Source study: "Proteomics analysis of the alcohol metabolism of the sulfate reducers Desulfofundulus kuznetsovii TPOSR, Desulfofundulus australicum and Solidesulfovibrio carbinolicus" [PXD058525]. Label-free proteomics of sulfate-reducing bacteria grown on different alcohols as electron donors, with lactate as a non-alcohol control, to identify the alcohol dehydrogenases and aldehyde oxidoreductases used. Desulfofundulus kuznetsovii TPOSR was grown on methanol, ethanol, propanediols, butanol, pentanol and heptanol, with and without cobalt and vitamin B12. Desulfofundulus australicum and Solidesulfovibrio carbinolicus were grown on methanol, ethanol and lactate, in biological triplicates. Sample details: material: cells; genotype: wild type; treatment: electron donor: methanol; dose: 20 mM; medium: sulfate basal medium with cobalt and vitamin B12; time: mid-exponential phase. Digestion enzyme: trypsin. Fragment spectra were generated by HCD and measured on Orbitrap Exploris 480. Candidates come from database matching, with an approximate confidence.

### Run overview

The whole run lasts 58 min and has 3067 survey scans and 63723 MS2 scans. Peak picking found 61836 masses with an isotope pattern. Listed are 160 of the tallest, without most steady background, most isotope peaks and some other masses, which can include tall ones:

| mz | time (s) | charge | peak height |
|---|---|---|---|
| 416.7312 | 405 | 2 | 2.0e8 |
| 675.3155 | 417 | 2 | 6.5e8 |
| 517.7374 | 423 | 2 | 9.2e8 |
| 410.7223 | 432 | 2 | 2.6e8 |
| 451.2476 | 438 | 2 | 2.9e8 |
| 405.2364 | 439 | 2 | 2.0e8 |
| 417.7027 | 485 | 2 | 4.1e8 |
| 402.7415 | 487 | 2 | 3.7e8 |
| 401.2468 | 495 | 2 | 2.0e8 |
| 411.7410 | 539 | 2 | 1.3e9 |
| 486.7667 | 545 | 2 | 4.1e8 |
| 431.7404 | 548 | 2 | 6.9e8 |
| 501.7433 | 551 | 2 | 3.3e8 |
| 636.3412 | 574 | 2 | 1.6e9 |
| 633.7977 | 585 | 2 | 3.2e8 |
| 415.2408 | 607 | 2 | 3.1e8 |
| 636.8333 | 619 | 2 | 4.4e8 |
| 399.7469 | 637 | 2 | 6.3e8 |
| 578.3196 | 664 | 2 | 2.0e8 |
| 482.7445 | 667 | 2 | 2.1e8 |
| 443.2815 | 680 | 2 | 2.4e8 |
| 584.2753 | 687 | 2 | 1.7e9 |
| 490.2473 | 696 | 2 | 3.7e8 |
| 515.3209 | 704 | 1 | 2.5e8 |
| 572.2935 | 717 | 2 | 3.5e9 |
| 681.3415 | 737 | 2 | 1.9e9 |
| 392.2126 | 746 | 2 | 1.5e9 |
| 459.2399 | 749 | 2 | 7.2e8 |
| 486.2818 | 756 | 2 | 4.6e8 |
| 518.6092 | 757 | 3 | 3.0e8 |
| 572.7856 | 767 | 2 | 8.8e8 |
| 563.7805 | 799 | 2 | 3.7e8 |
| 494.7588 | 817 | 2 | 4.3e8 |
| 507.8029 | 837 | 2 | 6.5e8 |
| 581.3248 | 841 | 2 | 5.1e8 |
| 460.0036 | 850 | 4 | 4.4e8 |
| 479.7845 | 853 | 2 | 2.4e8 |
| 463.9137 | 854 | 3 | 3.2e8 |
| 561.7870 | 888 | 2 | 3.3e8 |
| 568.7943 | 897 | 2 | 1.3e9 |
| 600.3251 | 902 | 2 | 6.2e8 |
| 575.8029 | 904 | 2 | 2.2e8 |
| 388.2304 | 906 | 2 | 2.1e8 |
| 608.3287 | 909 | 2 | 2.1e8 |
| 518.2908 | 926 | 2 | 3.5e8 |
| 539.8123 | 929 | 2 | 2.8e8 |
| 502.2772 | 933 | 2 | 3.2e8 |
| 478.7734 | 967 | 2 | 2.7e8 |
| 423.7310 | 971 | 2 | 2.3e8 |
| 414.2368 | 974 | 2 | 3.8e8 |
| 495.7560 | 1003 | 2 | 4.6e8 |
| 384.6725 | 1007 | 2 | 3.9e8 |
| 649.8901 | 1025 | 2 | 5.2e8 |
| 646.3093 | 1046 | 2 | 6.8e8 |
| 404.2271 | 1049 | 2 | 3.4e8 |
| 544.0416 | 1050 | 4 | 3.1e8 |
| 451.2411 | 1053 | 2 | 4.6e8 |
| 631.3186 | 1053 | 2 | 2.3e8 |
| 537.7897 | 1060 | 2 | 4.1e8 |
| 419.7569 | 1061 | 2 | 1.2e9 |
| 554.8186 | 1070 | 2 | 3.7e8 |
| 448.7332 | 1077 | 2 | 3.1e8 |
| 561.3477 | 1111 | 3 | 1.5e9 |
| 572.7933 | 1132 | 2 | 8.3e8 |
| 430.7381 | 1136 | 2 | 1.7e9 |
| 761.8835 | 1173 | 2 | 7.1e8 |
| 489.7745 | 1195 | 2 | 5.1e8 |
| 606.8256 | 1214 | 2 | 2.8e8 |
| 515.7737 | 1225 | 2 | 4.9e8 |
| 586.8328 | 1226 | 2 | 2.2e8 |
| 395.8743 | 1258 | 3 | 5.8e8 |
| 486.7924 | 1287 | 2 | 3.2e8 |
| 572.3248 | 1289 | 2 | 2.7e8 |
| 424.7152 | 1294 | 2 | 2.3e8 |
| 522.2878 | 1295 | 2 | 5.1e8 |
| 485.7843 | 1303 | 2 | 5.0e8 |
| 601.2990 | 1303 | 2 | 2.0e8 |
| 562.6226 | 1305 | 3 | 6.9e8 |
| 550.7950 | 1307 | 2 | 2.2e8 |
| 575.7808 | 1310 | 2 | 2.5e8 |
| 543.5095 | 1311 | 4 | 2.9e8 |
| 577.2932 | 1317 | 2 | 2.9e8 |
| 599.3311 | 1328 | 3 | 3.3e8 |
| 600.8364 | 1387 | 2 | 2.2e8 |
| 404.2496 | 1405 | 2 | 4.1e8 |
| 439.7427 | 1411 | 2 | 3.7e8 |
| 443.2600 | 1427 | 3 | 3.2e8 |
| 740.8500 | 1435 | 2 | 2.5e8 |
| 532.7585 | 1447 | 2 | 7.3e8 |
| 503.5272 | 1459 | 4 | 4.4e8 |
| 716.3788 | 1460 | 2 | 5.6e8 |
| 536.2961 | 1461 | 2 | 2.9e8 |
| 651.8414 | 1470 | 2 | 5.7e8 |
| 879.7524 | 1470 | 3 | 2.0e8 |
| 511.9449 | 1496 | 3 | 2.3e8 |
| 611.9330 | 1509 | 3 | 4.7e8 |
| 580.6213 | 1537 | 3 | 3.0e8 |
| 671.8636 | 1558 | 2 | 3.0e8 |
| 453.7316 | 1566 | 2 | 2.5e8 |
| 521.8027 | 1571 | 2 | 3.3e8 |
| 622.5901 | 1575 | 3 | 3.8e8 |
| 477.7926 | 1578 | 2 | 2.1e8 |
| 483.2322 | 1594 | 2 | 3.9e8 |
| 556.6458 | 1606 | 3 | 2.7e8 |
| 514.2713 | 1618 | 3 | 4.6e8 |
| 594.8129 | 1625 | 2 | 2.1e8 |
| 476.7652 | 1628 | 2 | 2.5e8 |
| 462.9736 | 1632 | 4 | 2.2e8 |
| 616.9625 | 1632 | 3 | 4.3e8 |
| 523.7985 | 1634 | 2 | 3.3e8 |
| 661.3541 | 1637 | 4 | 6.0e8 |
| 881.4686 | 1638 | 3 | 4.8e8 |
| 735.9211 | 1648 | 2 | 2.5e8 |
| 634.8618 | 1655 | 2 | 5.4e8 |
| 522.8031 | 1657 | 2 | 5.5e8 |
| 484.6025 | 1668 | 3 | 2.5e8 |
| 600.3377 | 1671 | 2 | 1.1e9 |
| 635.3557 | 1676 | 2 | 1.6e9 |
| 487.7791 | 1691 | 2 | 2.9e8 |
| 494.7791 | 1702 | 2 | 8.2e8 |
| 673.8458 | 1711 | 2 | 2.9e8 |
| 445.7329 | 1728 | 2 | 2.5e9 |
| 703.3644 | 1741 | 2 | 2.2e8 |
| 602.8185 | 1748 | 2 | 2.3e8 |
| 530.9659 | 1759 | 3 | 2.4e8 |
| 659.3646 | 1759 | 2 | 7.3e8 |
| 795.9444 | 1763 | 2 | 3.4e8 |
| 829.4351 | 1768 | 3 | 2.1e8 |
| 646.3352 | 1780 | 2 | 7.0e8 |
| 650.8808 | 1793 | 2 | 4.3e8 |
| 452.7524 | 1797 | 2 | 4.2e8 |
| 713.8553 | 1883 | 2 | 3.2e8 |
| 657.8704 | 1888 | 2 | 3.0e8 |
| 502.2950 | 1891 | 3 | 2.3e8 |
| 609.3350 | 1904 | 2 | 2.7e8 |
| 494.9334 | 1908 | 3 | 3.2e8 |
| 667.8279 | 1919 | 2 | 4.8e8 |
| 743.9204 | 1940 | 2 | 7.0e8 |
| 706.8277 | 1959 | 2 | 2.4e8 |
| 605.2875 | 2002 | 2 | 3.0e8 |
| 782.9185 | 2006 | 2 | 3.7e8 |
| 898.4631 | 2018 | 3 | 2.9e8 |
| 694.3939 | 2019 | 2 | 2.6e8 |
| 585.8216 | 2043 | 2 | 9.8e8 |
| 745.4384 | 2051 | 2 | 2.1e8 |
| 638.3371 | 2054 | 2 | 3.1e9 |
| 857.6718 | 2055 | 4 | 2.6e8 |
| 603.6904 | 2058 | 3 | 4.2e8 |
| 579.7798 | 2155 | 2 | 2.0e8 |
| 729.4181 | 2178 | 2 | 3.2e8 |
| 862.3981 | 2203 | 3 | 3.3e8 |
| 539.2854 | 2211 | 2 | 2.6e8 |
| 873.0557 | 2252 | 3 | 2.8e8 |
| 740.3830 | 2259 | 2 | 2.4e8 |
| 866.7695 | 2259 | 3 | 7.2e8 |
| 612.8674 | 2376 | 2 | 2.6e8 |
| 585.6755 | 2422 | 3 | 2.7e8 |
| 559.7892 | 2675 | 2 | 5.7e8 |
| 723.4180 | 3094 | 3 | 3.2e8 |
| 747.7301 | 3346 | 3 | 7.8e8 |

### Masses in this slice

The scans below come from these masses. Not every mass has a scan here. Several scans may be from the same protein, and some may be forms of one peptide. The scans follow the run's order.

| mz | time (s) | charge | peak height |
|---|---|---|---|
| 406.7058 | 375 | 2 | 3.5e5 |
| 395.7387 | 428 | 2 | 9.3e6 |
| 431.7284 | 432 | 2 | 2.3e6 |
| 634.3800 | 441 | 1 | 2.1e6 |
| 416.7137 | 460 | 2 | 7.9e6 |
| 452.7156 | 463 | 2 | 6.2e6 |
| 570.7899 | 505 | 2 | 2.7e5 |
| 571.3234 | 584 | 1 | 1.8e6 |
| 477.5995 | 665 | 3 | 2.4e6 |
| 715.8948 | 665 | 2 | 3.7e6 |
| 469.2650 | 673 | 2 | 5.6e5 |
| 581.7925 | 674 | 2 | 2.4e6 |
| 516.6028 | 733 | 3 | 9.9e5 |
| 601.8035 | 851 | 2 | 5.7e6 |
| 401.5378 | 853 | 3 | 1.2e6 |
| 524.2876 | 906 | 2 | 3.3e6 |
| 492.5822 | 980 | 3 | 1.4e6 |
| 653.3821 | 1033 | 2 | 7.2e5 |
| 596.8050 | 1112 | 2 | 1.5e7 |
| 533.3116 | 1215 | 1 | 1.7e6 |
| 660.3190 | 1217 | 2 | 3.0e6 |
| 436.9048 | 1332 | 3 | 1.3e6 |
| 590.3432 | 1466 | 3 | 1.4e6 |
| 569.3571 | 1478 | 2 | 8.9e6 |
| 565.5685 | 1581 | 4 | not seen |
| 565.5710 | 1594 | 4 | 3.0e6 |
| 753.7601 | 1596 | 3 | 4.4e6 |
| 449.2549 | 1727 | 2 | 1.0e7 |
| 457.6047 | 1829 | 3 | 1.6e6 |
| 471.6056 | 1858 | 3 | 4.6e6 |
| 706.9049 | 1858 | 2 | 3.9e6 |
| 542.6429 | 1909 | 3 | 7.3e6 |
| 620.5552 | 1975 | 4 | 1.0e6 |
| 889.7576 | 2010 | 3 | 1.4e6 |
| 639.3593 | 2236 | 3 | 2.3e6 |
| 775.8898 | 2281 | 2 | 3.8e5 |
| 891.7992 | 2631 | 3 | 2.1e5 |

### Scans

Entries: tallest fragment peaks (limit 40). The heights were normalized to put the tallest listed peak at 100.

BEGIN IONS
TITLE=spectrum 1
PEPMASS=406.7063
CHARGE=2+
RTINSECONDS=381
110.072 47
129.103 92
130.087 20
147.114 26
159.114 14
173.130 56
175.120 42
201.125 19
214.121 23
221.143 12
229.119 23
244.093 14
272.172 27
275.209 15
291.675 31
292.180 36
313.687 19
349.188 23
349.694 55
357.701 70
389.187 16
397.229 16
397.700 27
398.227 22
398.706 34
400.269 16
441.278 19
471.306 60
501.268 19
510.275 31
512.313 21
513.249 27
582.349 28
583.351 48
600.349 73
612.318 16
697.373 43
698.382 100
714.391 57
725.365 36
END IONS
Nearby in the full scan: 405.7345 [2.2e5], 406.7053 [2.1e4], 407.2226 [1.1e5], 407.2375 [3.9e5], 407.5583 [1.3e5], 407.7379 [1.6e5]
Ion assignments: imm H at 110.072; y1 at 175.120; precursor-H2O(2+) at 397.700; y4 at 513.249; y5 at 612.318
Peptide candidates:
#1 EAVNHSR 0.55
Source protein: Translation initiation factor IF-2 (infB, A0A4P6HNW6, Solidesulfovibrio carbinolicus), if the peptide is right

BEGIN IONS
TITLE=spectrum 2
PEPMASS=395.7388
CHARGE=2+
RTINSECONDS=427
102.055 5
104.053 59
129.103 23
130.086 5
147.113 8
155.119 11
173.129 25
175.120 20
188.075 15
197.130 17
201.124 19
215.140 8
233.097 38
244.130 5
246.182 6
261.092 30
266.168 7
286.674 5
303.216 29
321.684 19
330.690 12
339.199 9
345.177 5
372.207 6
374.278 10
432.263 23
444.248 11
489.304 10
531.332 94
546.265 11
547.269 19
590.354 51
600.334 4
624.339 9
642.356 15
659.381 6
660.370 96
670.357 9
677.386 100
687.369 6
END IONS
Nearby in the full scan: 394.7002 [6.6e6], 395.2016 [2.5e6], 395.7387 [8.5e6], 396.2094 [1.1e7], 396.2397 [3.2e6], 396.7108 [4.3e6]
Ion assignments: y1-H2O at 129.103; y1-NH3 at 130.086; y1 at 147.113; a2 at 173.129; b2 at 201.124; y2 at 246.182; y5-H2O(2+) at 286.674; y6(2+) at 339.199; TDK internal at 345.177; y3 at 374.278; TDKV internal at 444.248; y4 at 489.304; y5 at 590.354; y6-H2O at 659.381; y6 at 677.386
Peptide candidates:
#1 LSTDKVK 0.99
Source protein: Translation initiation factor IF-2 (infB, A0A4P6HNW6, Solidesulfovibrio carbinolicus)

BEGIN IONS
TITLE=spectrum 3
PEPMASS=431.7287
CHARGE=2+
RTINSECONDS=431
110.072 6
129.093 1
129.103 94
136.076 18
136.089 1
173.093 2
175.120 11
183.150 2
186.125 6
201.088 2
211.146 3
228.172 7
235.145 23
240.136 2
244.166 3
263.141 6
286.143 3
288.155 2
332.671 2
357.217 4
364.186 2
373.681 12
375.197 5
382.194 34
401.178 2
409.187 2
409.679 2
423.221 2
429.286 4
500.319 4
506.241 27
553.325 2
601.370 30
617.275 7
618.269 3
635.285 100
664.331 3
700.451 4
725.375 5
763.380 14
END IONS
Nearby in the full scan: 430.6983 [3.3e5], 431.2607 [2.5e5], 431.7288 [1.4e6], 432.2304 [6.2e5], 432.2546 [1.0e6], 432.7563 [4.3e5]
Ion assignments: AE-CO internal at 173.093; y1 at 175.120; AE internal at 201.088; b2-NH3 at 211.146; b2 at 228.172; b3 at 357.217; y6-NH3(2+) at 373.681; y3 at 375.197; y6(2+) at 382.194; y4 at 506.241; y5-H2O at 617.275; y5 at 635.285; y6 at 763.380
Peptide candidates:
#1 VKEMAER 0.99
Source protein: Translation initiation factor IF-2 (infB, A0A4P6HNW6, Solidesulfovibrio carbinolicus)
Apparently also in the isolation window: YVTAGKPK, charge 2, m/z 432.26; its peaks: y2 at 244.166; b2 at 263.141; b3 at 364.186; y4 at 429.286; y5 at 500.319; y6 at 601.370

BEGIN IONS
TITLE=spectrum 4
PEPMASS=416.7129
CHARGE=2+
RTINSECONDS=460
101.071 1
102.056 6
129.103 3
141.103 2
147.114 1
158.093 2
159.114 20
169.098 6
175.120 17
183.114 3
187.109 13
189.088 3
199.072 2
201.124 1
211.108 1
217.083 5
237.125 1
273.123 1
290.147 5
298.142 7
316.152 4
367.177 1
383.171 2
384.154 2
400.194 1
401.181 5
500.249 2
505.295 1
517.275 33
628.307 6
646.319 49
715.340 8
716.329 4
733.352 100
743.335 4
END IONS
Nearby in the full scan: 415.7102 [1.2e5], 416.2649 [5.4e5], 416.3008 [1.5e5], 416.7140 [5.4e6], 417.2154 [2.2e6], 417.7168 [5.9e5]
Ion assignments: imm Q at 101.071; imm E at 102.056; y1-NH3 at 158.093; a2 at 159.114; b2-H2O at 169.098; y1 at 175.120; b2 at 187.109; SE-CO internal at 189.088; SE-H2O internal at 199.072; SE internal at 217.083; y2-NH3 at 273.123; y2 at 290.147; b3-H2O at 298.142; b3 at 316.152; y6(2+) at 367.177; y3-H2O at 400.194; y3-NH3 at 401.181; y4-NH3 at 500.249; y4 at 517.275; y5-H2O at 628.307; y5 at 646.319; y6-H2O at 715.340; y6-NH3 at 716.329; y6 at 733.352
Peptide candidates:
#1 VSEVQDR 0.99
Source protein: Translation initiation factor IF-2 (infB, A0A4P6HNW6, Solidesulfovibrio carbinolicus)

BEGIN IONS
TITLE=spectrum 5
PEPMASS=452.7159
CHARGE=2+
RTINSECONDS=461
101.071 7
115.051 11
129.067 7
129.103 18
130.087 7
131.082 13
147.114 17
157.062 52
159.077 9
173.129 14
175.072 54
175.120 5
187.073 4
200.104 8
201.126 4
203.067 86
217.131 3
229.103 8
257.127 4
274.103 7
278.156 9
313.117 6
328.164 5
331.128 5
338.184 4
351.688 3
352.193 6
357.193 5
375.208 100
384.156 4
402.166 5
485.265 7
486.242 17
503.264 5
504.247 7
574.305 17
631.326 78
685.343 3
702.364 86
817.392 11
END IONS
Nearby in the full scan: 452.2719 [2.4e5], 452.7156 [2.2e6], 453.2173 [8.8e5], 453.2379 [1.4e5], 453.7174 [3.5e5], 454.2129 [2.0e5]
Ion assignments: imm Q at 101.071; AG internal at 129.067; y1-H2O at 129.103; y1-NH3 at 130.087; y1 at 147.114; DA-CO internal at 159.077; a2 at 175.072; DA internal at 187.073; AQ internal at 200.104; b2 at 203.067; PM internal at 229.103; GAQ internal at 257.127; b3 at 274.103; y2 at 278.156; b4-H2O at 313.117; AGAQ internal at 328.164; b4 at 331.128; y7(2+) at 351.688; y3 at 375.208; b5-H2O at 384.156; b5 at 402.166; y4-NH3 at 486.242; y4 at 503.264; y5 at 574.305; y6 at 631.326; y7-NH3 at 685.343; y7 at 702.364; y8 at 817.392
Peptide candidates:
#1 SDAGAQPMK 0.99
Source protein: Translation initiation factor IF-2 (infB, A0A4P6HNW6, Solidesulfovibrio carbinolicus)

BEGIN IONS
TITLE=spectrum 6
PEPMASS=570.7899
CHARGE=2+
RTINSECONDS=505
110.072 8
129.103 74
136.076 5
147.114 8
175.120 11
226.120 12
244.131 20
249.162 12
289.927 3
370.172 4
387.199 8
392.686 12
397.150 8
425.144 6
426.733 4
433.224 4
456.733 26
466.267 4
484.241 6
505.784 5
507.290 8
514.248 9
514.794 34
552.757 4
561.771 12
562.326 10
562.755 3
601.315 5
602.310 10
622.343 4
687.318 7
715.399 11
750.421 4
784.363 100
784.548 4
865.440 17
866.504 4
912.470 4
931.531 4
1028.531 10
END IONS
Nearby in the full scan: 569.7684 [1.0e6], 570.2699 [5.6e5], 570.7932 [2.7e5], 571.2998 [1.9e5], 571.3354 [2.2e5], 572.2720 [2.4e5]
Ion assignments: y1 at 175.120; y3-NH3 at 370.172; y3 at 387.199; y7(2+) at 392.686; y8(2+) at 456.733; y9(2+) at 514.248; y6 at 687.318; y7 at 784.363; y8 at 912.470
Peptide candidates:
#1 IDKPDANPDR 0.99
Source protein: Translation initiation factor IF-2 (infB, A0A4P6HNW6, Solidesulfovibrio carbinolicus)

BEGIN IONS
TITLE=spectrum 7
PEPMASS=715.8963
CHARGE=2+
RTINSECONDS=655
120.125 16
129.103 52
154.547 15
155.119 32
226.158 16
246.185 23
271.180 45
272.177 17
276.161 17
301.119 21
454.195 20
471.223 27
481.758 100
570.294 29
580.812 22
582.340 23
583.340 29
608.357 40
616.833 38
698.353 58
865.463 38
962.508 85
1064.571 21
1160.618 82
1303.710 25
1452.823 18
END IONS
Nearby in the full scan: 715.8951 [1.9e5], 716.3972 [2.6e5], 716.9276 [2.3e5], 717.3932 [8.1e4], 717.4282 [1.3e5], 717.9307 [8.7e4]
Ion assignments: b3 at 271.180; y2 at 272.177; y10(2+) at 481.758; y12(2+) at 580.812; y6 at 582.340; y9 at 865.463; y10 at 962.508; y12 at 1160.618
Peptide candidates:
#1 KAAPTPPADAAPAPR 0.90
Source protein: Translation initiation factor IF-2 (infB, A0A4P6HNW6, Solidesulfovibrio carbinolicus)

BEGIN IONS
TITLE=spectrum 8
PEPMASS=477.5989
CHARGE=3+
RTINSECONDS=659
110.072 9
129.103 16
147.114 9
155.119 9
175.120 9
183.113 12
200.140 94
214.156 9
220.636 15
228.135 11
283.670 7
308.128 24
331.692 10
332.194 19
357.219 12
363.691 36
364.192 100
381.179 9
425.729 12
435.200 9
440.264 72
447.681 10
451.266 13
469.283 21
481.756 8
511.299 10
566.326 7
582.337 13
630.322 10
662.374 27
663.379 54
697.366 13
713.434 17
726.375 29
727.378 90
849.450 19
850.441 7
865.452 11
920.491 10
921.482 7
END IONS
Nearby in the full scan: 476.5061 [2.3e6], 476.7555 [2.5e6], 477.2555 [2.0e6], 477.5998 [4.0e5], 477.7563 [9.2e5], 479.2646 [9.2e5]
Same neutral mass as scan 7, at another charge and at about the same time. The peaks in common include that scan's y6, y9 and y10(2+).
Ion assignments: y1 at 175.120; b2-NH3 at 183.113; b2 at 200.140; y4(2+) at 220.636; b6(2+) at 283.670; b7(2+) at 332.194; PPAD internal at 381.179; y4 at 440.264; b5-H2O at 451.266; b5 at 469.283; y10(2+) at 481.756; y5 at 511.299; b6 at 566.326; y6 at 582.337; b7 at 663.379; y7 at 697.366; b9 at 849.450; y9 at 865.452; b10 at 920.491
Peptide candidates:
#1 KAAPTPPADAAPAPR 0.99
Source protein: Translation initiation factor IF-2 (infB, A0A4P6HNW6, Solidesulfovibrio carbinolicus)

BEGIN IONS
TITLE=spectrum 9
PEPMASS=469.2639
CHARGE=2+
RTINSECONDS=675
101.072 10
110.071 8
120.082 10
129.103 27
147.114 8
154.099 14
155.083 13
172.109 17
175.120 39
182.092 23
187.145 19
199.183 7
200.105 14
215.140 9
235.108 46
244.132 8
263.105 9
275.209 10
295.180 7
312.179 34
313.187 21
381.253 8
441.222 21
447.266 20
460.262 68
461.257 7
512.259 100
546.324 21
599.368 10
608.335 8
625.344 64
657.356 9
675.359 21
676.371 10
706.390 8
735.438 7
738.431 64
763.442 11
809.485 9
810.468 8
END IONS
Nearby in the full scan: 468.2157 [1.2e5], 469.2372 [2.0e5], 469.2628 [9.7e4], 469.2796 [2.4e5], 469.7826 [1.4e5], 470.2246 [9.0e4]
Ion assignments: a1 at 101.072; imm H at 110.071; a2 at 172.109; y1 at 175.120; b2-H2O at 182.092; b2 at 200.105; b3-H2O at 295.180; y2 at 312.179; b3 at 313.187; y3 at 441.222; precursor-H2O(2+) at 460.262; y4 at 512.259; b6-H2O at 608.335; y5 at 625.344; y6 at 738.431
Peptide candidates:
#1 QALIAEHR 0.90
Source protein: Small ribosomal subunit protein uS15 (rpsO, A0A1M4UNK9, Desulfofundulus australicus)

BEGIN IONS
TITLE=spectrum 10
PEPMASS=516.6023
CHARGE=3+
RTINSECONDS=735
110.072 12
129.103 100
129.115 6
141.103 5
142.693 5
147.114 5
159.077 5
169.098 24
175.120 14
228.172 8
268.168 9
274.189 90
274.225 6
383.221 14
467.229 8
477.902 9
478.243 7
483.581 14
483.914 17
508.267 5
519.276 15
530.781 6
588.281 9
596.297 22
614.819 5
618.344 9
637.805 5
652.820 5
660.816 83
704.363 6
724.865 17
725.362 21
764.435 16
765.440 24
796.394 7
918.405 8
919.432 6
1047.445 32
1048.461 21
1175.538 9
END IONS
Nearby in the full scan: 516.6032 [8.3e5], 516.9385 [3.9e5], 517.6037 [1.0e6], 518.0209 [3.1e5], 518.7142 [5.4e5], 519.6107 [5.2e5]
Against scan 3, this peptide measures about 685.34 Da heavier. Recurring here: that scan's b2 and y1. Shifted by that mass, divided by the ion's charge: that scan's y6(2+) to 724.865 (y12(2+) here).
Ion assignments: imm R at 129.115; y1 at 175.120; b2 at 228.172; y2 at 274.189; b8-H2O(2+) at 478.243; y12(3+) at 483.581; y12(3+) 13C at 483.914; y9(2+) at 530.781; y10(2+) at 596.297; b11(2+) at 637.805; y11(2+) at 660.816; y6 at 704.363; y12(2+) at 724.865; y12(2+) 13C at 725.362
Peptide candidates:
#1 VKEMAERESVDVR 0.99
Source protein: Translation initiation factor IF-2 (infB, A0A4P6HNW6, Solidesulfovibrio carbinolicus)

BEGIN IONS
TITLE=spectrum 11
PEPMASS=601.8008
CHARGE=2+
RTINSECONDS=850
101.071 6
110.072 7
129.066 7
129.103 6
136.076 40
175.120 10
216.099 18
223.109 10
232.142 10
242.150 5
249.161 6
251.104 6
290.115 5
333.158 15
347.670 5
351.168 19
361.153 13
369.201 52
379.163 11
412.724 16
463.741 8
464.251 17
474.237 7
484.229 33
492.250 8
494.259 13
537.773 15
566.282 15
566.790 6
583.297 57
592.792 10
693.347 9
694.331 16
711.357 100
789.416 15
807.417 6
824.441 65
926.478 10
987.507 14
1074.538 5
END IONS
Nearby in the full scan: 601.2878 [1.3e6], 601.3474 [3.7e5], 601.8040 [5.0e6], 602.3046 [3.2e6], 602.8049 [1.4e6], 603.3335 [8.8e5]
Ion assignments: a2 at 101.071; imm H at 110.072; b2 at 129.066; imm Y at 136.076; y1 at 175.120; b3 at 216.099; SY-CO internal at 223.109; y2 at 232.142; LQ internal at 242.150; SY internal at 251.104; y6-NH3(2+) at 347.670; a4 at 351.168; b4-H2O at 361.153; y3 at 369.201; b4 at 379.163; y7(2+) at 412.724; a5 at 464.251; b5-H2O at 474.237; y4 at 484.229; b5 at 492.250; y8(2+) at 494.259; y9(2+) at 537.773; y10(2+) at 566.282; y5 at 583.297; precursor-H2O(2+) at 592.792; y6-H2O at 693.347; y6-NH3 at 694.331; y6 at 711.357; y7-NH3 at 807.417; y7 at 824.441; y8 at 987.507; y9 at 1074.538
Peptide candidates:
#1 AGSYLQVDHGR 0.99
Source protein: SufD family Fe-S cluster assembly protein (C3Y92_11280, A0A4P6HNY0, Solidesulfovibrio carbinolicus)

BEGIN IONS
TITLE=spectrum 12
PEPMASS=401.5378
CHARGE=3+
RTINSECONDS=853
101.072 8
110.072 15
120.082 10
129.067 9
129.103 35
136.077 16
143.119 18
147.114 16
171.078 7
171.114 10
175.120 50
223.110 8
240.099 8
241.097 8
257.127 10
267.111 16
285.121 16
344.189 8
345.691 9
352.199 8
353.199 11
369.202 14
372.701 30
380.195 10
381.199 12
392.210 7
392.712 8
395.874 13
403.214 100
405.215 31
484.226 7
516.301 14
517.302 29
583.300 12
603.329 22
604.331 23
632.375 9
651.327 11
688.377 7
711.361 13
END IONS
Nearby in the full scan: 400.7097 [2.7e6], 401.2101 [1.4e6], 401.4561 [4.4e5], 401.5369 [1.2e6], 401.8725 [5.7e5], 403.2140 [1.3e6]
Same neutral mass as scan 11, at another charge and at about the same time. Shared peaks include that scan's b2, y1, y3, y4, y5 and y6.
Ion assignments: a2 at 101.072; imm H at 110.072; b2 at 129.067; imm Y at 136.077; y1 at 175.120; y3 at 369.202; YLQ internal at 405.215; y4 at 484.226; y5 at 583.300; y6 at 711.361
Peptide candidates:
#1 AGSYLQVDHGR 0.99
Source protein: SufD family Fe-S cluster assembly protein (C3Y92_11280, A0A4P6HNY0, Solidesulfovibrio carbinolicus)

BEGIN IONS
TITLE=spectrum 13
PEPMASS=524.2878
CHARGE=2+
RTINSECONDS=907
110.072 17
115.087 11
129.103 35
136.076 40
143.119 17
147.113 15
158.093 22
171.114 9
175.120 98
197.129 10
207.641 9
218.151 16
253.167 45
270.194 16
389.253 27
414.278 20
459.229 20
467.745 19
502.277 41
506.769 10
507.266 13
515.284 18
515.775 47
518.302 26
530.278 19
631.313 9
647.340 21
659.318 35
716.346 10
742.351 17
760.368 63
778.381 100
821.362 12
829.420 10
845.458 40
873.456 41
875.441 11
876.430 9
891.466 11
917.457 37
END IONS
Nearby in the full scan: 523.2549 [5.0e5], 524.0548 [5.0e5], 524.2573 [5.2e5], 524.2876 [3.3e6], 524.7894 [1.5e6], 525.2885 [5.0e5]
Ion assignments: y1-NH3 at 158.093; y1 at 175.120; b2-NH3 at 253.167; b2 at 270.194; y3 at 389.253; y7-NH3(2+) at 459.229; y7(2+) at 467.745; precursor-H2O(2+) at 515.284; precursor-NH3(2+) at 515.775; y4 at 518.302; b4 at 530.278; y5 at 647.340; b5 at 659.318; b6 at 760.368; y6 at 778.381; a7 at 845.458; b7 at 873.456; y7-NH3 at 917.457
Peptide candidates:
#1 IRMEETIR 0.99
Source protein: Translation initiation factor IF-2 (infB, A0A4P6HNW6, Solidesulfovibrio carbinolicus)

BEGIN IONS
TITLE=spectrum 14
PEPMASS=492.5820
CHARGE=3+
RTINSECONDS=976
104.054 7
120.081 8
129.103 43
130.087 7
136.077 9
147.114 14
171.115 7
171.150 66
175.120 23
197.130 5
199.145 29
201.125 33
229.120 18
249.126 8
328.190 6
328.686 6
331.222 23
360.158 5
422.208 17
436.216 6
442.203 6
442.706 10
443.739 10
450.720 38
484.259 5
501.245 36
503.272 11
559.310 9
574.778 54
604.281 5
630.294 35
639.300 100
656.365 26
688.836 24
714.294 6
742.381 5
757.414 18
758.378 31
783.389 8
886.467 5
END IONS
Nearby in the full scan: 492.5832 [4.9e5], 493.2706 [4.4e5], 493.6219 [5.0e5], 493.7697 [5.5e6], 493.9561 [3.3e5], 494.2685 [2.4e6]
Ion assignments: imm F at 120.081; a2 at 171.150; y1 at 175.120; b2 at 199.145; VE-CO internal at 201.125; VE internal at 229.120; FT internal at 249.126; b3 at 328.190; y2 at 331.222; y8(2+) at 422.208; y9-NH3(2+) at 442.203; y9(2+) at 450.720; y10(2+) at 501.245; y4 at 503.272; y11(2+) at 574.778; y12-H2O(2+) at 630.294; y12(2+) at 639.300; y13(2+) at 688.836
Peptide candidates:
#1 VVEFTGPGADGDRR 0.99
Source protein: Translation initiation factor IF-2 (infB, A0A4P6HNW6, Solidesulfovibrio carbinolicus)

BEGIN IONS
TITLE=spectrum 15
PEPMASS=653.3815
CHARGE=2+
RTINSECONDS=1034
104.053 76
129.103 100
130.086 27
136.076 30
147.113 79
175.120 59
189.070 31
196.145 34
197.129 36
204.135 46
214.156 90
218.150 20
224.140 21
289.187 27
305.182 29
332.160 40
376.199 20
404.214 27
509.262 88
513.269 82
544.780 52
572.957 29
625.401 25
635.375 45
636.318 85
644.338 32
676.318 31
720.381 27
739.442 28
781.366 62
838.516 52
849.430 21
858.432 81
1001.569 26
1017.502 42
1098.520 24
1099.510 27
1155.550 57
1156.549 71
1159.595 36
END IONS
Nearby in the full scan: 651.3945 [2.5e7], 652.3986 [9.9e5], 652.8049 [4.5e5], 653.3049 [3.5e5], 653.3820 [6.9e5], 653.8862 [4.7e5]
Ion assignments: y1-H2O at 129.103; y1-NH3 at 130.086; imm Y at 136.076; y1 at 147.113; y2 at 204.135; y3 at 305.182; b7 at 739.442; b8 at 838.516; b9 at 1001.569
Peptide candidates:
#1 LVRDGVVVYTGK 0.90
Source protein: Translation initiation factor IF-2 (infB, A0A4P6HNW6, Solidesulfovibrio carbinolicus)

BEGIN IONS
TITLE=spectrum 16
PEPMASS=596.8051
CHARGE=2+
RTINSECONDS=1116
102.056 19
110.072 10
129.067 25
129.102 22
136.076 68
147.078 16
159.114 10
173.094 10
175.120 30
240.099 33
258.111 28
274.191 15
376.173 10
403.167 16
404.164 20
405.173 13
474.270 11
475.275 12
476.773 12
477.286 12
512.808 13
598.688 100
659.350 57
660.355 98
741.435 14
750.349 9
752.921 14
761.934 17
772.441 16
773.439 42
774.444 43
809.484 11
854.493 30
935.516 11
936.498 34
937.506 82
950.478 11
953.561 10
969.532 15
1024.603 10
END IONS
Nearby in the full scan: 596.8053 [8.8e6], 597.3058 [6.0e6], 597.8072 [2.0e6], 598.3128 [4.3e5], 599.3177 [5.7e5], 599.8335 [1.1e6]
Ion assignments: a1 at 102.056; imm Y at 136.076; y1 at 175.120; b2-H2O at 240.099; b2 at 258.111; y2 at 274.191; b3-H2O at 403.167; y4 at 474.270; y6 at 659.350; y7 at 772.441; y8 at 935.516
Peptide candidates:
#1 EQYLGQAEVR 0.99
Source protein: Translation initiation factor IF-2 (infB, A0A4P6HNW6, Solidesulfovibrio carbinolicus)

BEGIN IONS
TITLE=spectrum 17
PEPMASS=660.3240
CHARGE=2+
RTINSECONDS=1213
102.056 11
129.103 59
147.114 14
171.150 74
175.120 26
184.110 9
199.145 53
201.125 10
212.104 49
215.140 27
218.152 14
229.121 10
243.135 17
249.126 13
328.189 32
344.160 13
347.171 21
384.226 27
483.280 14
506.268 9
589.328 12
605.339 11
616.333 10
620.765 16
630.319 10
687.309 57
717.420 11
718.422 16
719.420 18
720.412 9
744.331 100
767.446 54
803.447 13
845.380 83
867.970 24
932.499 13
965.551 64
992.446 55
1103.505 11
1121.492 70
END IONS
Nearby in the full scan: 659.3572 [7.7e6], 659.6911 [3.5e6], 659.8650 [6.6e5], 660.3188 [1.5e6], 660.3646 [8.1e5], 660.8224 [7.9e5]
Against scan 14, the neutral mass is about 156.09 Da lighter. The peaks in common include that scan's b2, b3 and y1. Shifted by that mass, divided by the ion's charge: that scan's y8(2+) to 344.160 (y7(2+) here).
Ion assignments: imm E at 102.056; a2 at 171.150; y1 at 175.120; b2 at 199.145; VE-CO internal at 201.125; GPG internal at 212.104; VE internal at 229.121; FT internal at 249.126; b3 at 328.189; y7(2+) at 344.160; y3 at 347.171; y7 at 687.309; y8 at 744.331; y9 at 845.380; y10 at 992.446; y11 at 1121.492
Peptide candidates:
#1 VVEFTGPGADGDR 0.90
Source protein: Translation initiation factor IF-2 (infB, A0A4P6HNW6, Solidesulfovibrio carbinolicus)

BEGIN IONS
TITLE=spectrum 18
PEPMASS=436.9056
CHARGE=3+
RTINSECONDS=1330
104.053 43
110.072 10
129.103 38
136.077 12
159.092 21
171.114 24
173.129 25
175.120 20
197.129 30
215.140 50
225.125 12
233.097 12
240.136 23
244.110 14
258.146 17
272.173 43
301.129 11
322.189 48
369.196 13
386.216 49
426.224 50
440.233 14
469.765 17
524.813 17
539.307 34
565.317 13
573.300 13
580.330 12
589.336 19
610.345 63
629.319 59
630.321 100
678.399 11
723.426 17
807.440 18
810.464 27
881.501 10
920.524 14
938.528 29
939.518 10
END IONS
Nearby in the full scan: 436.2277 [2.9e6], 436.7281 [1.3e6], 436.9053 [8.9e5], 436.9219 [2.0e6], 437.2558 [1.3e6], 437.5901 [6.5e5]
Ion assignments: imm M at 104.053; y1 at 175.120; a2 at 233.097; y2 at 322.189; y8(2+) at 524.813; y4 at 565.317; y9-H2O(2+) at 580.330; y9(2+) at 589.336; y5 at 678.399; y6 at 807.440; y7 at 920.524
Peptide candidates:
#1 MEKIELKDFR 0.99
Source protein: SufD family Fe-S cluster assembly protein (C3Y92_11280, A0A4P6HNY0, Solidesulfovibrio carbinolicus)
Apparently also in the isolation window: LGSLGASIAIGHGR, charge 3, m/z 436.92; its peaks: b2 at 171.114; b3 at 258.146; y4 at 426.224; y5 at 539.307; y6 at 610.345; y7 at 723.426; y8 at 810.464; y9 at 881.501; y10 at 938.528

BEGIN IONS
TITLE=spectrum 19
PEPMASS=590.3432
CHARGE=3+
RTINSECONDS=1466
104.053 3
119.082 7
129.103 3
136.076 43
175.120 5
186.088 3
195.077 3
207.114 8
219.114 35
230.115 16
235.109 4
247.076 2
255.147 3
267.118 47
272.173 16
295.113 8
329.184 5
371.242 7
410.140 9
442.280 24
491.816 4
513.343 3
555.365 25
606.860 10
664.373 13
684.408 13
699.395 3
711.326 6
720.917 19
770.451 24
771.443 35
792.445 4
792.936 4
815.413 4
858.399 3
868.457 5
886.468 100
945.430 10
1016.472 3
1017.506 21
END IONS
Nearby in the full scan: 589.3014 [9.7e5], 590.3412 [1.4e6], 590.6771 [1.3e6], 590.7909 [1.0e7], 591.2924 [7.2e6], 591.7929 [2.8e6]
Ion assignments: y1 at 175.120; b2 at 230.115; b3 at 329.184; y8(2+) at 442.280; y9(2+) at 491.816; y11(2+) at 606.860; y12(2+) at 664.373; y13(2+) at 720.917; y14(2+) at 770.451
Peptide candidates:
#1 TQVIDTEVSPGVIVRR 0.90
Source protein: Translation initiation factor IF-2 (infB, A0A4P6HNW6, Solidesulfovibrio carbinolicus)
Apparently also in the isolation window: YMDSEIAVPR, charge 2, m/z 590.79; its peaks: y2 at 272.173; b2 at 295.113; y3 at 371.242; b3 at 410.140; y5 at 555.365; y6 at 684.408; y7 at 771.443; y8 at 886.468; y9 at 1017.506

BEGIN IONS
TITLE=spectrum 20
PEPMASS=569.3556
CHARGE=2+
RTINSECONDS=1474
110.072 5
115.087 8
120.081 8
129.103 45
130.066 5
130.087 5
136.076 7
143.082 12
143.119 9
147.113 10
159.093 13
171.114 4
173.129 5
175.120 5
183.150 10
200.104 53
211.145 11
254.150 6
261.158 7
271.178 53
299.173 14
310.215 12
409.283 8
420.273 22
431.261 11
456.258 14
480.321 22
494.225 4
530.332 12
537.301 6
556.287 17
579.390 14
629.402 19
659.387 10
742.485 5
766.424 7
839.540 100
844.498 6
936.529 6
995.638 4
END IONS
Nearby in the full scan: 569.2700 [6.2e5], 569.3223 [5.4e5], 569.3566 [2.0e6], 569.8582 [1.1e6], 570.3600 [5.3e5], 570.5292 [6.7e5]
Ion assignments: a2 at 115.087; y1-H2O at 129.103; y1-NH3 at 130.087; b2 at 143.082; VA-CO internal at 143.119; y1 at 147.113; VA internal at 171.114; PI-CO internal at 183.150; b3 at 200.104; PI internal at 211.145; GVP internal at 254.150; y2 at 261.158; a4 at 271.178; b4 at 299.173; VPI internal at 310.215; VPIV internal at 409.283; y8(2+) at 420.273; y4 at 431.261; PIVVA internal at 480.321; y5 at 530.332; PIVVAV internal at 579.390; y6 at 629.402; y7 at 742.485; y8 at 839.540; y10 at 995.638
Peptide candidates:
#1 AAGVPIVVAVNK 0.99
Source protein: Translation initiation factor IF-2 (infB, A0A4P6HNW6, Solidesulfovibrio carbinolicus)

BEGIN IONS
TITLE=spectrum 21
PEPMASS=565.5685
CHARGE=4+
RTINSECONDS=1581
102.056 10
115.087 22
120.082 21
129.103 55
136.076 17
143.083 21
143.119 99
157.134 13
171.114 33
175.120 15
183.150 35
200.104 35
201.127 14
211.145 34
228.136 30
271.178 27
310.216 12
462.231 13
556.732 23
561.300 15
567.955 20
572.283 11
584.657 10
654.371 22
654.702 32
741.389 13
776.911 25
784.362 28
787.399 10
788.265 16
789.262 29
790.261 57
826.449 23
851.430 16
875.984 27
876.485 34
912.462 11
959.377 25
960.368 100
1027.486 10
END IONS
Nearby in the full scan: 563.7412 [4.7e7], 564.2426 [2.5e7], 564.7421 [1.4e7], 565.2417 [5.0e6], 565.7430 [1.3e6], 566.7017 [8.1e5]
Compared with scan 6, the neutral mass is about 1118.68 Da heavier. Recurring here: that scan's y1, y7 and y8.
Ion assignments: a2 at 115.087; b2 at 143.083; y1 at 175.120; b3 at 200.104; AGV internal at 228.136; VPI internal at 310.216; y5 at 572.283; y18(3+) at 654.371; y18(3+) 13C at 654.702; y13(2+) at 741.389; y14(2+) at 776.911; y7 at 784.362; y15(2+) at 826.449; y16(2+) at 875.984; y16(2+) 13C at 876.485; y8 at 912.462; y9 at 1027.486
Peptide candidates:
#1 AAGVPIVVAVNKIDKPDANPDR 0.99
Source protein: Translation initiation factor IF-2 (infB, A0A4P6HNW6, Solidesulfovibrio carbinolicus)

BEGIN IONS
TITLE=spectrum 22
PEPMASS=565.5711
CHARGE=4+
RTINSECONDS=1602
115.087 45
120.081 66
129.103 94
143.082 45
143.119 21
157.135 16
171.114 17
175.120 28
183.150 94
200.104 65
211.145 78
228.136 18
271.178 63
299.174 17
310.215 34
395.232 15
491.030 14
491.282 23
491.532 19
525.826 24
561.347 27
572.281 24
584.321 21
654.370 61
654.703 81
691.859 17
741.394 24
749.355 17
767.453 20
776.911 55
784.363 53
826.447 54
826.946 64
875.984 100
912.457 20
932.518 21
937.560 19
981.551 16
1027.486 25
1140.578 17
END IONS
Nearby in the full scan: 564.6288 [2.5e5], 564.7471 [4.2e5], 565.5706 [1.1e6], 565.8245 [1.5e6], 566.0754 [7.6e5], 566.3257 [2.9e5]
Same precursor as scan 21 and at about the same time. Recurring here: scan 21's y7, y8, y9, y13(2+), y14(2+), y15(2+), y16(2+) and y18(3+).
Ion assignments: a2 at 115.087; b2 at 143.082; VA-CO internal at 143.119; VA internal at 171.114; y1 at 175.120; PI-CO internal at 183.150; b3 at 200.104; PI internal at 211.145; AGV internal at 228.136; a4 at 271.178; b4 at 299.174; VPI internal at 310.215; y5 at 572.281; y16(3+) at 584.321; y18(3+) at 654.370; y18(3+) 13C at 654.703; y12(2+) at 691.859; y13(2+) at 741.394; y14(2+) at 776.911; y7 at 784.363; y15(2+) at 826.447; y15(2+) 13C at 826.946; y16(2+) at 875.984; y8 at 912.457; y17(2+) at 932.518; y9 at 1027.486; y10 at 1140.578
Peptide candidates:
#1 AAGVPIVVAVNKIDKPDANPDR 0.99
Source protein: Translation initiation factor IF-2 (infB, A0A4P6HNW6, Solidesulfovibrio carbinolicus)

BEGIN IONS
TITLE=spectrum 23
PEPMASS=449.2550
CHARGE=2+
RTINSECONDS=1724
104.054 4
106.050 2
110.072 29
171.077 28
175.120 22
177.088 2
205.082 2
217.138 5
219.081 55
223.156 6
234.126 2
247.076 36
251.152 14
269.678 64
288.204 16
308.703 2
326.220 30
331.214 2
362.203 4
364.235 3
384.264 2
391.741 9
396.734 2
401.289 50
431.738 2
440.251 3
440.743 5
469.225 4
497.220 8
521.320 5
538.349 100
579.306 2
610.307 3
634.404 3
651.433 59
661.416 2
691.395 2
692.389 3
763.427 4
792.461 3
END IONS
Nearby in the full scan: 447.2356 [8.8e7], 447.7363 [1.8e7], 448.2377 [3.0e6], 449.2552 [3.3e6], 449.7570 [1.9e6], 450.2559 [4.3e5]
Ion assignments: imm M at 104.054; imm H at 110.072; y1 at 175.120; a2 at 219.081; LH-CO internal at 223.156; b2 at 247.076; LH internal at 251.152; y4(2+) at 269.678; y2 at 288.204; y5(2+) at 326.220; LHL internal at 364.235; y3-NH3 at 384.264; y6(2+) at 391.741; y3 at 401.289; precursor-H2O(2+) at 440.251; precursor-NH3(2+) at 440.743; a4 at 469.225; b4 at 497.220; y4-NH3 at 521.320; y4 at 538.349; b5 at 610.307; y5-NH3 at 634.404; y5 at 651.433
Peptide candidates:
#1 DMLHLLR 0.99
Source protein: Translation initiation factor IF-2 (infB, A0A4P6HNW6, Solidesulfovibrio carbinolicus)

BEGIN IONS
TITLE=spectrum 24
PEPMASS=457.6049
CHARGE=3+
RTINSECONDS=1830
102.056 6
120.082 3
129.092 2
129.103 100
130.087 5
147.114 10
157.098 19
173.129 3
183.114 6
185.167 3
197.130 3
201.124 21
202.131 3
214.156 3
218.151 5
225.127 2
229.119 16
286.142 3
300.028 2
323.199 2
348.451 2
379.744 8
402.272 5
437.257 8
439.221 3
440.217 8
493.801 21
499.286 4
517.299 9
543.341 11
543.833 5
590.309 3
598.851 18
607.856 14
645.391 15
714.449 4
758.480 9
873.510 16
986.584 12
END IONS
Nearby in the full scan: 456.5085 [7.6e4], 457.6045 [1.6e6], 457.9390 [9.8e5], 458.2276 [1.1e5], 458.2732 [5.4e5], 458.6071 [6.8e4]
Ion assignments: imm E at 102.056; a2 at 129.103; y1-NH3 at 130.087; y1 at 147.114; b2 at 157.098; y2-NH3 at 201.124; y2 at 218.151; VE internal at 229.119; b3 at 286.142; y6(2+) at 323.199; y7(2+) at 379.744; y4 at 402.272; y8(2+) at 437.257; y9(2+) at 493.801; y5-H2O at 499.286; y5 at 517.299; y10(2+) at 543.341; y11-H2O(2+) at 598.851; y11(2+) at 607.856; y6 at 645.391; y7 at 758.480; y8 at 873.510; y9 at 986.584
Peptide candidates:
#1 GVEVLDIKDALAK 0.99
Source protein: SufD family Fe-S cluster assembly protein (C3Y92_11280, A0A4P6HNY0, Solidesulfovibrio carbinolicus)

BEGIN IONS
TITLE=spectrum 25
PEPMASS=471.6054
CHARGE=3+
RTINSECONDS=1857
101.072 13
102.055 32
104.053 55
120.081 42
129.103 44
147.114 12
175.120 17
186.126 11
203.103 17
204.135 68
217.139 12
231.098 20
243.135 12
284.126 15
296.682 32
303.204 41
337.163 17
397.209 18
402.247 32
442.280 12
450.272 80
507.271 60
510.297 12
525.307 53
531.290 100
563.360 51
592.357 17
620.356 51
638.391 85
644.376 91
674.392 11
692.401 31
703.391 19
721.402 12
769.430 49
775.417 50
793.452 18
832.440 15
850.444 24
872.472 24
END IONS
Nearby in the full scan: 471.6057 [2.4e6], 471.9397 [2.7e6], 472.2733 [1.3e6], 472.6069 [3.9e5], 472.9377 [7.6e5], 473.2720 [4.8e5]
Ion assignments: a2 at 101.072; imm E at 102.055; imm F at 120.081; y1-H2O at 129.103; y1 at 147.114; y2-H2O at 186.126; TE-CO internal at 203.103; y2 at 204.135; TE internal at 231.098; EI internal at 243.135; y3 at 303.204; b4 at 337.163; y4 at 450.272; b6 at 507.271; y5 at 563.360; a7 at 592.357; b7 at 620.356; y6-H2O at 674.392; y6 at 692.401; b8-H2O at 703.391; b8 at 721.402; y7 at 793.452; b9-H2O at 832.440; b9 at 850.444
Peptide candidates:
#1 GAAHLGITEIFVGK 0.99
Source protein: SufD family Fe-S cluster assembly protein (C3Y92_11280, A0A4P6HNY0, Solidesulfovibrio carbinolicus)

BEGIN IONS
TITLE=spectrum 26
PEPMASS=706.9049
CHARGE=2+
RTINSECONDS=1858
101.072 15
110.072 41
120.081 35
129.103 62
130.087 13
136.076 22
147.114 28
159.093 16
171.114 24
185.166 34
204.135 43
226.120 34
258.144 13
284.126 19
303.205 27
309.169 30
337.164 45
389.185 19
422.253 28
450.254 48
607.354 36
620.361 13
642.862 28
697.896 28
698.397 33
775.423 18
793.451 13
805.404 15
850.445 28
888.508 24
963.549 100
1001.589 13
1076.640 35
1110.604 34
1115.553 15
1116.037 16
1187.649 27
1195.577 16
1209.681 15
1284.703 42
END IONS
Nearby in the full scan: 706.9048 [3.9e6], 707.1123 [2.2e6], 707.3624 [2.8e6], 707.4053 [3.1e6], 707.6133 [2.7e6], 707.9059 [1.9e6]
The same neutral mass as scan 25, in a different charge state and at about the same time. Recurring here: scan 25's b4, b7, b9, y1, y2, y3 and y7.
Ion assignments: a2 at 101.072; imm H at 110.072; imm F at 120.081; y1-H2O at 129.103; y1-NH3 at 130.087; y1 at 147.114; LG internal at 171.114; y2 at 204.135; y3 at 303.205; a4 at 309.169; b4 at 337.164; a5 at 422.253; b5 at 450.254; y11(2+) at 607.354; b7 at 620.361; precursor-H2O(2+) at 697.896; precursor-NH3(2+) at 698.397; y7 at 793.451; b9 at 850.445; y9 at 963.549; y10 at 1076.640; b11 at 1110.604; b12 at 1209.681
Peptide candidates:
#1 GAAHLGITEIFVGK 0.99
Source protein: SufD family Fe-S cluster assembly protein (C3Y92_11280, A0A4P6HNY0, Solidesulfovibrio carbinolicus)

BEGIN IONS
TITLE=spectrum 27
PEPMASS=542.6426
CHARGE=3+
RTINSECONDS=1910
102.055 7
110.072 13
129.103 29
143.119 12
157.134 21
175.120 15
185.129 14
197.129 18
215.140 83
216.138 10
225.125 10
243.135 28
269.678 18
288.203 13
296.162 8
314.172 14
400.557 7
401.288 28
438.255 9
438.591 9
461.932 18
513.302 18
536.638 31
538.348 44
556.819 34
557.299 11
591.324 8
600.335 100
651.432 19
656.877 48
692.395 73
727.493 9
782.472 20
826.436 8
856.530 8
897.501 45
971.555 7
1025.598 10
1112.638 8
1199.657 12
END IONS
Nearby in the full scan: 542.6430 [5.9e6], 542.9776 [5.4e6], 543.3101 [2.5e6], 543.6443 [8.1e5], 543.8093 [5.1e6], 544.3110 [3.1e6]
Relative to scan 23, the neutral mass is about 728.41 Da heavier. Shared peaks include that scan's y1, y2, y3, y4, y4(2+) and y5.
Ion assignments: a1 at 102.055; imm H at 110.072; LA-CO internal at 157.134; y1 at 175.120; LA internal at 185.129; a2 at 215.140; b2-H2O at 225.125; b2 at 243.135; y4(2+) at 269.678; y2 at 288.203; b3-H2O at 296.162; b3 at 314.172; y3 at 401.288; y11(3+) at 438.255; y11(3+) 13C at 438.591; y12(3+) at 461.932; y8(2+) at 513.302; precursor-H2O(3+) at 536.638; y4 at 538.348; y9(2+) at 556.819; y10-H2O(2+) at 591.324; y10(2+) at 600.335; y5 at 651.432; y11(2+) at 656.877; y12(2+) at 692.395; y6 at 782.472; b8-H2O at 826.436; y7 at 897.501; y8 at 1025.598; y9 at 1112.638; y10 at 1199.657
Peptide candidates:
#1 ELALSSKDMLHLLR 0.99
Source protein: Translation initiation factor IF-2 (infB, A0A4P6HNW6, Solidesulfovibrio carbinolicus)

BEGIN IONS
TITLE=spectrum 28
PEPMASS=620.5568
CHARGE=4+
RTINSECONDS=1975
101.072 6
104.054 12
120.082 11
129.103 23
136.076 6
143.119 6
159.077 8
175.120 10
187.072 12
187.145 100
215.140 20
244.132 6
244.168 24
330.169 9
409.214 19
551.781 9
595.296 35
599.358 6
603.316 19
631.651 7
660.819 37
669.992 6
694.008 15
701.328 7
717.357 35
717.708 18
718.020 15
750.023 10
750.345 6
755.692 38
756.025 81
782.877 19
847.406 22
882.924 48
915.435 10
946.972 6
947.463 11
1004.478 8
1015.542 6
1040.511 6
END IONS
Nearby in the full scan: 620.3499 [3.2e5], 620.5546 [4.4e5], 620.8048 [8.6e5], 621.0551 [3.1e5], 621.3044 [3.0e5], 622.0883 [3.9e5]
Ion assignments: imm M at 104.054; DA-CO internal at 159.077; y1 at 175.120; DA internal at 187.072; a2 at 187.145; b2 at 215.140; DK internal at 244.132; b3 at 330.169; y6(2+) at 409.214; y9(2+) at 551.781; y10(2+) at 595.296; y16(3+) at 631.651; y11(2+) at 660.819; y17(3+) at 669.992; y5-NH3 at 701.328; y12(2+) at 717.357; y20(3+) at 755.692; y20(3+) 13C at 756.025; y13(2+) at 782.877; y14(2+) at 847.406; y15(2+) at 882.924; b9 at 915.435; y16(2+) at 946.972; y17(2+) at 1004.478
Peptide candidates:
#1 TLDAADKAEMLMSGIDVEERER 0.99
Source protein: SufD family Fe-S cluster assembly protein (C3Y92_11280, A0A4P6HNY0, Solidesulfovibrio carbinolicus)

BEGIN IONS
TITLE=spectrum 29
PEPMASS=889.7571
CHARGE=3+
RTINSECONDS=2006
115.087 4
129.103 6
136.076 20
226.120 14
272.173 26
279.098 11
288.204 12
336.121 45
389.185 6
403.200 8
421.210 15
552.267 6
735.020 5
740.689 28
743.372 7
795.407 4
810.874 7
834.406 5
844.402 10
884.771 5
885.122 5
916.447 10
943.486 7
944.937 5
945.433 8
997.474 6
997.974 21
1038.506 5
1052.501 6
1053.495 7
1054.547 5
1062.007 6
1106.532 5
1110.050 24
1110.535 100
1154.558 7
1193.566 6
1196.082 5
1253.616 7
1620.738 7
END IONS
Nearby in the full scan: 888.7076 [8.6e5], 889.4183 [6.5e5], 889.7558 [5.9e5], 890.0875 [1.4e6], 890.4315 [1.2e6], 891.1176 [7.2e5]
Ion assignments: imm Y at 136.076; b2 at 279.098; b3 at 336.121; PQY internal at 389.185; y6 at 795.407; y13(2+) at 834.406; y15(2+) at 997.474; y16-H2O(2+) at 1052.501
Peptide candidates:
#1 YDGLPQYYWTQVDKDKDEFTR 0.90
Source protein: SufD family Fe-S cluster assembly protein (C3Y92_11280, A0A4P6HNY0, Solidesulfovibrio carbinolicus)

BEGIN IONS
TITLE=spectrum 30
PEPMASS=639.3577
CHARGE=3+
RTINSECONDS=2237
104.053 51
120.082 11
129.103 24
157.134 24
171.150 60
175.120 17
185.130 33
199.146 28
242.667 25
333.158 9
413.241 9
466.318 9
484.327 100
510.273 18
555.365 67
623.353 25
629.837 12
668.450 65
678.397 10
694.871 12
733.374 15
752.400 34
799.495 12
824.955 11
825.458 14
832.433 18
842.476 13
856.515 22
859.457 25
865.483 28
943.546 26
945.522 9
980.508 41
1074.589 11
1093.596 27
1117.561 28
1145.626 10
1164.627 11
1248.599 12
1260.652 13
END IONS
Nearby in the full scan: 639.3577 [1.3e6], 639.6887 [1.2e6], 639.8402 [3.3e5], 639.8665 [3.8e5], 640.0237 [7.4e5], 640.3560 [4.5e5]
Ion assignments: imm M at 104.053; a2 at 171.150; y1 at 175.120; b2 at 199.146; y4(2+) at 242.667; y4-H2O at 466.318; y4 at 484.327; y5 at 555.365; y6 at 668.450; y13(2+) at 694.871; y7 at 799.495; y8 at 856.515; y16(2+) at 859.457; y9 at 943.546; y10 at 1074.589; b11 at 1117.561; y11 at 1145.626; b12 at 1248.599; y12 at 1260.652
Peptide candidates:
#1 VVSEIKDAMSGMLAPVIR 0.99
Source protein: Translation initiation factor IF-2 (infB, A0A4P6HNW6, Solidesulfovibrio carbinolicus)
Apparently also in the isolation window: LALDLEIATYR, charge 2, m/z 639.36; its peaks: b2 at 185.130; b4 at 413.241; y4 at 510.273; y5 at 623.353; y6 at 752.400; y7 at 865.483; y8 at 980.508; y9 at 1093.596; y10 at 1164.627

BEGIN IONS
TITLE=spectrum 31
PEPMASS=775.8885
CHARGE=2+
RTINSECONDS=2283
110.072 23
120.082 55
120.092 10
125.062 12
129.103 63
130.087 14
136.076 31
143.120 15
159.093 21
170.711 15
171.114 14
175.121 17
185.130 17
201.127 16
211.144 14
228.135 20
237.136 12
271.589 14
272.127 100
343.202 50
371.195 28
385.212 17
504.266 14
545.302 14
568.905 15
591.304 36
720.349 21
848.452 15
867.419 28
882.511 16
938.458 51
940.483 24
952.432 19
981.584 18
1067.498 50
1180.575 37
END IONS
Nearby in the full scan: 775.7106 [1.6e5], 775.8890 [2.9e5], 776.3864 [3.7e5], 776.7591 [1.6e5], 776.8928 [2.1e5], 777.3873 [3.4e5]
Ion assignments: imm F at 120.082; a2 at 129.103; y1-NH3 at 130.087; b3 at 272.127; a4 at 343.202; b4 at 371.195; GDVI internal at 385.212; y4 at 504.266; y5 at 591.304; y6 at 720.349; y7 at 867.419; y8 at 938.458; y9 at 1067.498; y10 at 1180.575
Peptide candidates:
#1 VGDVIEAFESVEEK 0.99
Source protein: Translation initiation factor IF-2 (infB, A0A4P6HNW6, Solidesulfovibrio carbinolicus)

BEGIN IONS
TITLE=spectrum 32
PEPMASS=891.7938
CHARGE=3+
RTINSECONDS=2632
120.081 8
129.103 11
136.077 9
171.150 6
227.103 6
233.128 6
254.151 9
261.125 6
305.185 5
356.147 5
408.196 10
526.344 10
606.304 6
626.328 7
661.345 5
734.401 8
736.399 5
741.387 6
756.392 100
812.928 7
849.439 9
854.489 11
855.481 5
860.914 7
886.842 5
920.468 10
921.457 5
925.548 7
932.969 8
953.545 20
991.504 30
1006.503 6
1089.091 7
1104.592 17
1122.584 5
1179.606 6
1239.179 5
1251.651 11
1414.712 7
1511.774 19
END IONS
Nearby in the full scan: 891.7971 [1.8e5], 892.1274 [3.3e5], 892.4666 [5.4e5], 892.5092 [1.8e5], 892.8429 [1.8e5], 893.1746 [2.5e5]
Ion assignments: imm F at 120.081; y1-H2O at 129.103; y3 at 305.185; y7 at 736.399; b7 at 741.387; b8 at 854.489; y16(2+) at 860.914; a9 at 925.548; b9 at 953.545; y11 at 1122.584; y12 at 1179.606
Peptide candidates:
#1 RELGDLGLVPEEWGGDTIFANVSAK 0.90
Source protein: Translation initiation factor IF-2 (infB, A0A4P6HNW6, Solidesulfovibrio carbinolicus)

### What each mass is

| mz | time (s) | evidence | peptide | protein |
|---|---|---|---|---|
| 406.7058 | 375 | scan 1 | EAVNHSR (uncertain) | infB, if the peptide is right |
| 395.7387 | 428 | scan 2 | LSTDKVK | infB |
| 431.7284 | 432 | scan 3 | VKEMAER | infB |
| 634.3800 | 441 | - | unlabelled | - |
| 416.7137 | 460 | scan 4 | VSEVQDR | infB |
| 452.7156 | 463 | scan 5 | SDAGAQPMK | infB |
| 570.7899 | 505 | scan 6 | IDKPDANPDR | infB |
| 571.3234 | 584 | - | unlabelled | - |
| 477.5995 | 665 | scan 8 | KAAPTPPADAAPAPR | infB |
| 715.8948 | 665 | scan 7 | KAAPTPPADAAPAPR | infB |
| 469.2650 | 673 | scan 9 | QALIAEHR | rpsO |
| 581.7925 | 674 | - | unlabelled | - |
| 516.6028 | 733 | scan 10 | VKEMAERESVDVR | infB |
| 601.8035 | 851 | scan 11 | AGSYLQVDHGR | SufD family Fe-S cluster assembly protein (A0A4P6HNY0) |
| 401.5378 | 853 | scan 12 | AGSYLQVDHGR | SufD family Fe-S cluster assembly protein (A0A4P6HNY0) |
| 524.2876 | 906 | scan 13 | IRMEETIR | infB |
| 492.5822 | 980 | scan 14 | VVEFTGPGADGDRR | infB |
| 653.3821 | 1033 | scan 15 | LVRDGVVVYTGK | infB |
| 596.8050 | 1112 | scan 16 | EQYLGQAEVR | infB |
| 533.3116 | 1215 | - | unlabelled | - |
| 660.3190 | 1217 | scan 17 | VVEFTGPGADGDR | infB |
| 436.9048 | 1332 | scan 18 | MEKIELKDFR | SufD family Fe-S cluster assembly protein (A0A4P6HNY0) |
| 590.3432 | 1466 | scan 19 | TQVIDTEVSPGVIVRR | infB |
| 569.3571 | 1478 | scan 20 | AAGVPIVVAVNK | infB |
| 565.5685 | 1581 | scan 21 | AAGVPIVVAVNKIDKPDANPDR | infB |
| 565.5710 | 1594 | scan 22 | AAGVPIVVAVNKIDKPDANPDR | infB |
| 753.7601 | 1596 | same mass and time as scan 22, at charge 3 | AAGVPIVVAVNKIDKPDANPDR | infB |
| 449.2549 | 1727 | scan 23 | DMLHLLR | infB |
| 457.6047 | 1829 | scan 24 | GVEVLDIKDALAK | SufD family Fe-S cluster assembly protein (A0A4P6HNY0) |
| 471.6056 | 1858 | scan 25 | GAAHLGITEIFVGK | SufD family Fe-S cluster assembly protein (A0A4P6HNY0) |
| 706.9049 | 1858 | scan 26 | GAAHLGITEIFVGK | SufD family Fe-S cluster assembly protein (A0A4P6HNY0) |
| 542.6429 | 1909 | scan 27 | ELALSSKDMLHLLR | infB |
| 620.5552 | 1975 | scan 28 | TLDAADKAEMLMSGIDVEERER | SufD family Fe-S cluster assembly protein (A0A4P6HNY0) |
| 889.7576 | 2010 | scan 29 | YDGLPQYYWTQVDKDKDEFTR | SufD family Fe-S cluster assembly protein (A0A4P6HNY0) |
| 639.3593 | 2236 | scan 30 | VVSEIKDAMSGMLAPVIR | infB |
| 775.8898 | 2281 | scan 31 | VGDVIEAFESVEEK | infB |
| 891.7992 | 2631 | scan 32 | RELGDLGLVPEEWGGDTIFANVSAK | infB |

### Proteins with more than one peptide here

- Scans 2, 3, 4, 5, 6, 7, 8, 10, 13, 14, 15, 16, 17, 19, 20, 21, 22, 23, 27, 30, 31 and 32: 20 peptides of Translation initiation factor IF-2 (infB, A0A4P6HNW6, Solidesulfovibrio carbinolicus). These scans cover residues 12-25, 58-73, 75-89, 323-336, 347-353, 375-383, 389-396, 567-588, 591-615, 790-796, 833-845, 853-880, 909-920 and 952-965 of its 968 residues. Scan 1 may belong here too.
- Scans 11, 12, 18, 24, 25, 26, 28 and 29: 6 peptides of SufD family Fe-S cluster assembly protein (C3Y92_11280, A0A4P6HNY0, Solidesulfovibrio carbinolicus). These scans cover residues 1-10, 24-56, 65-98 and 163-176 of its 385 residues.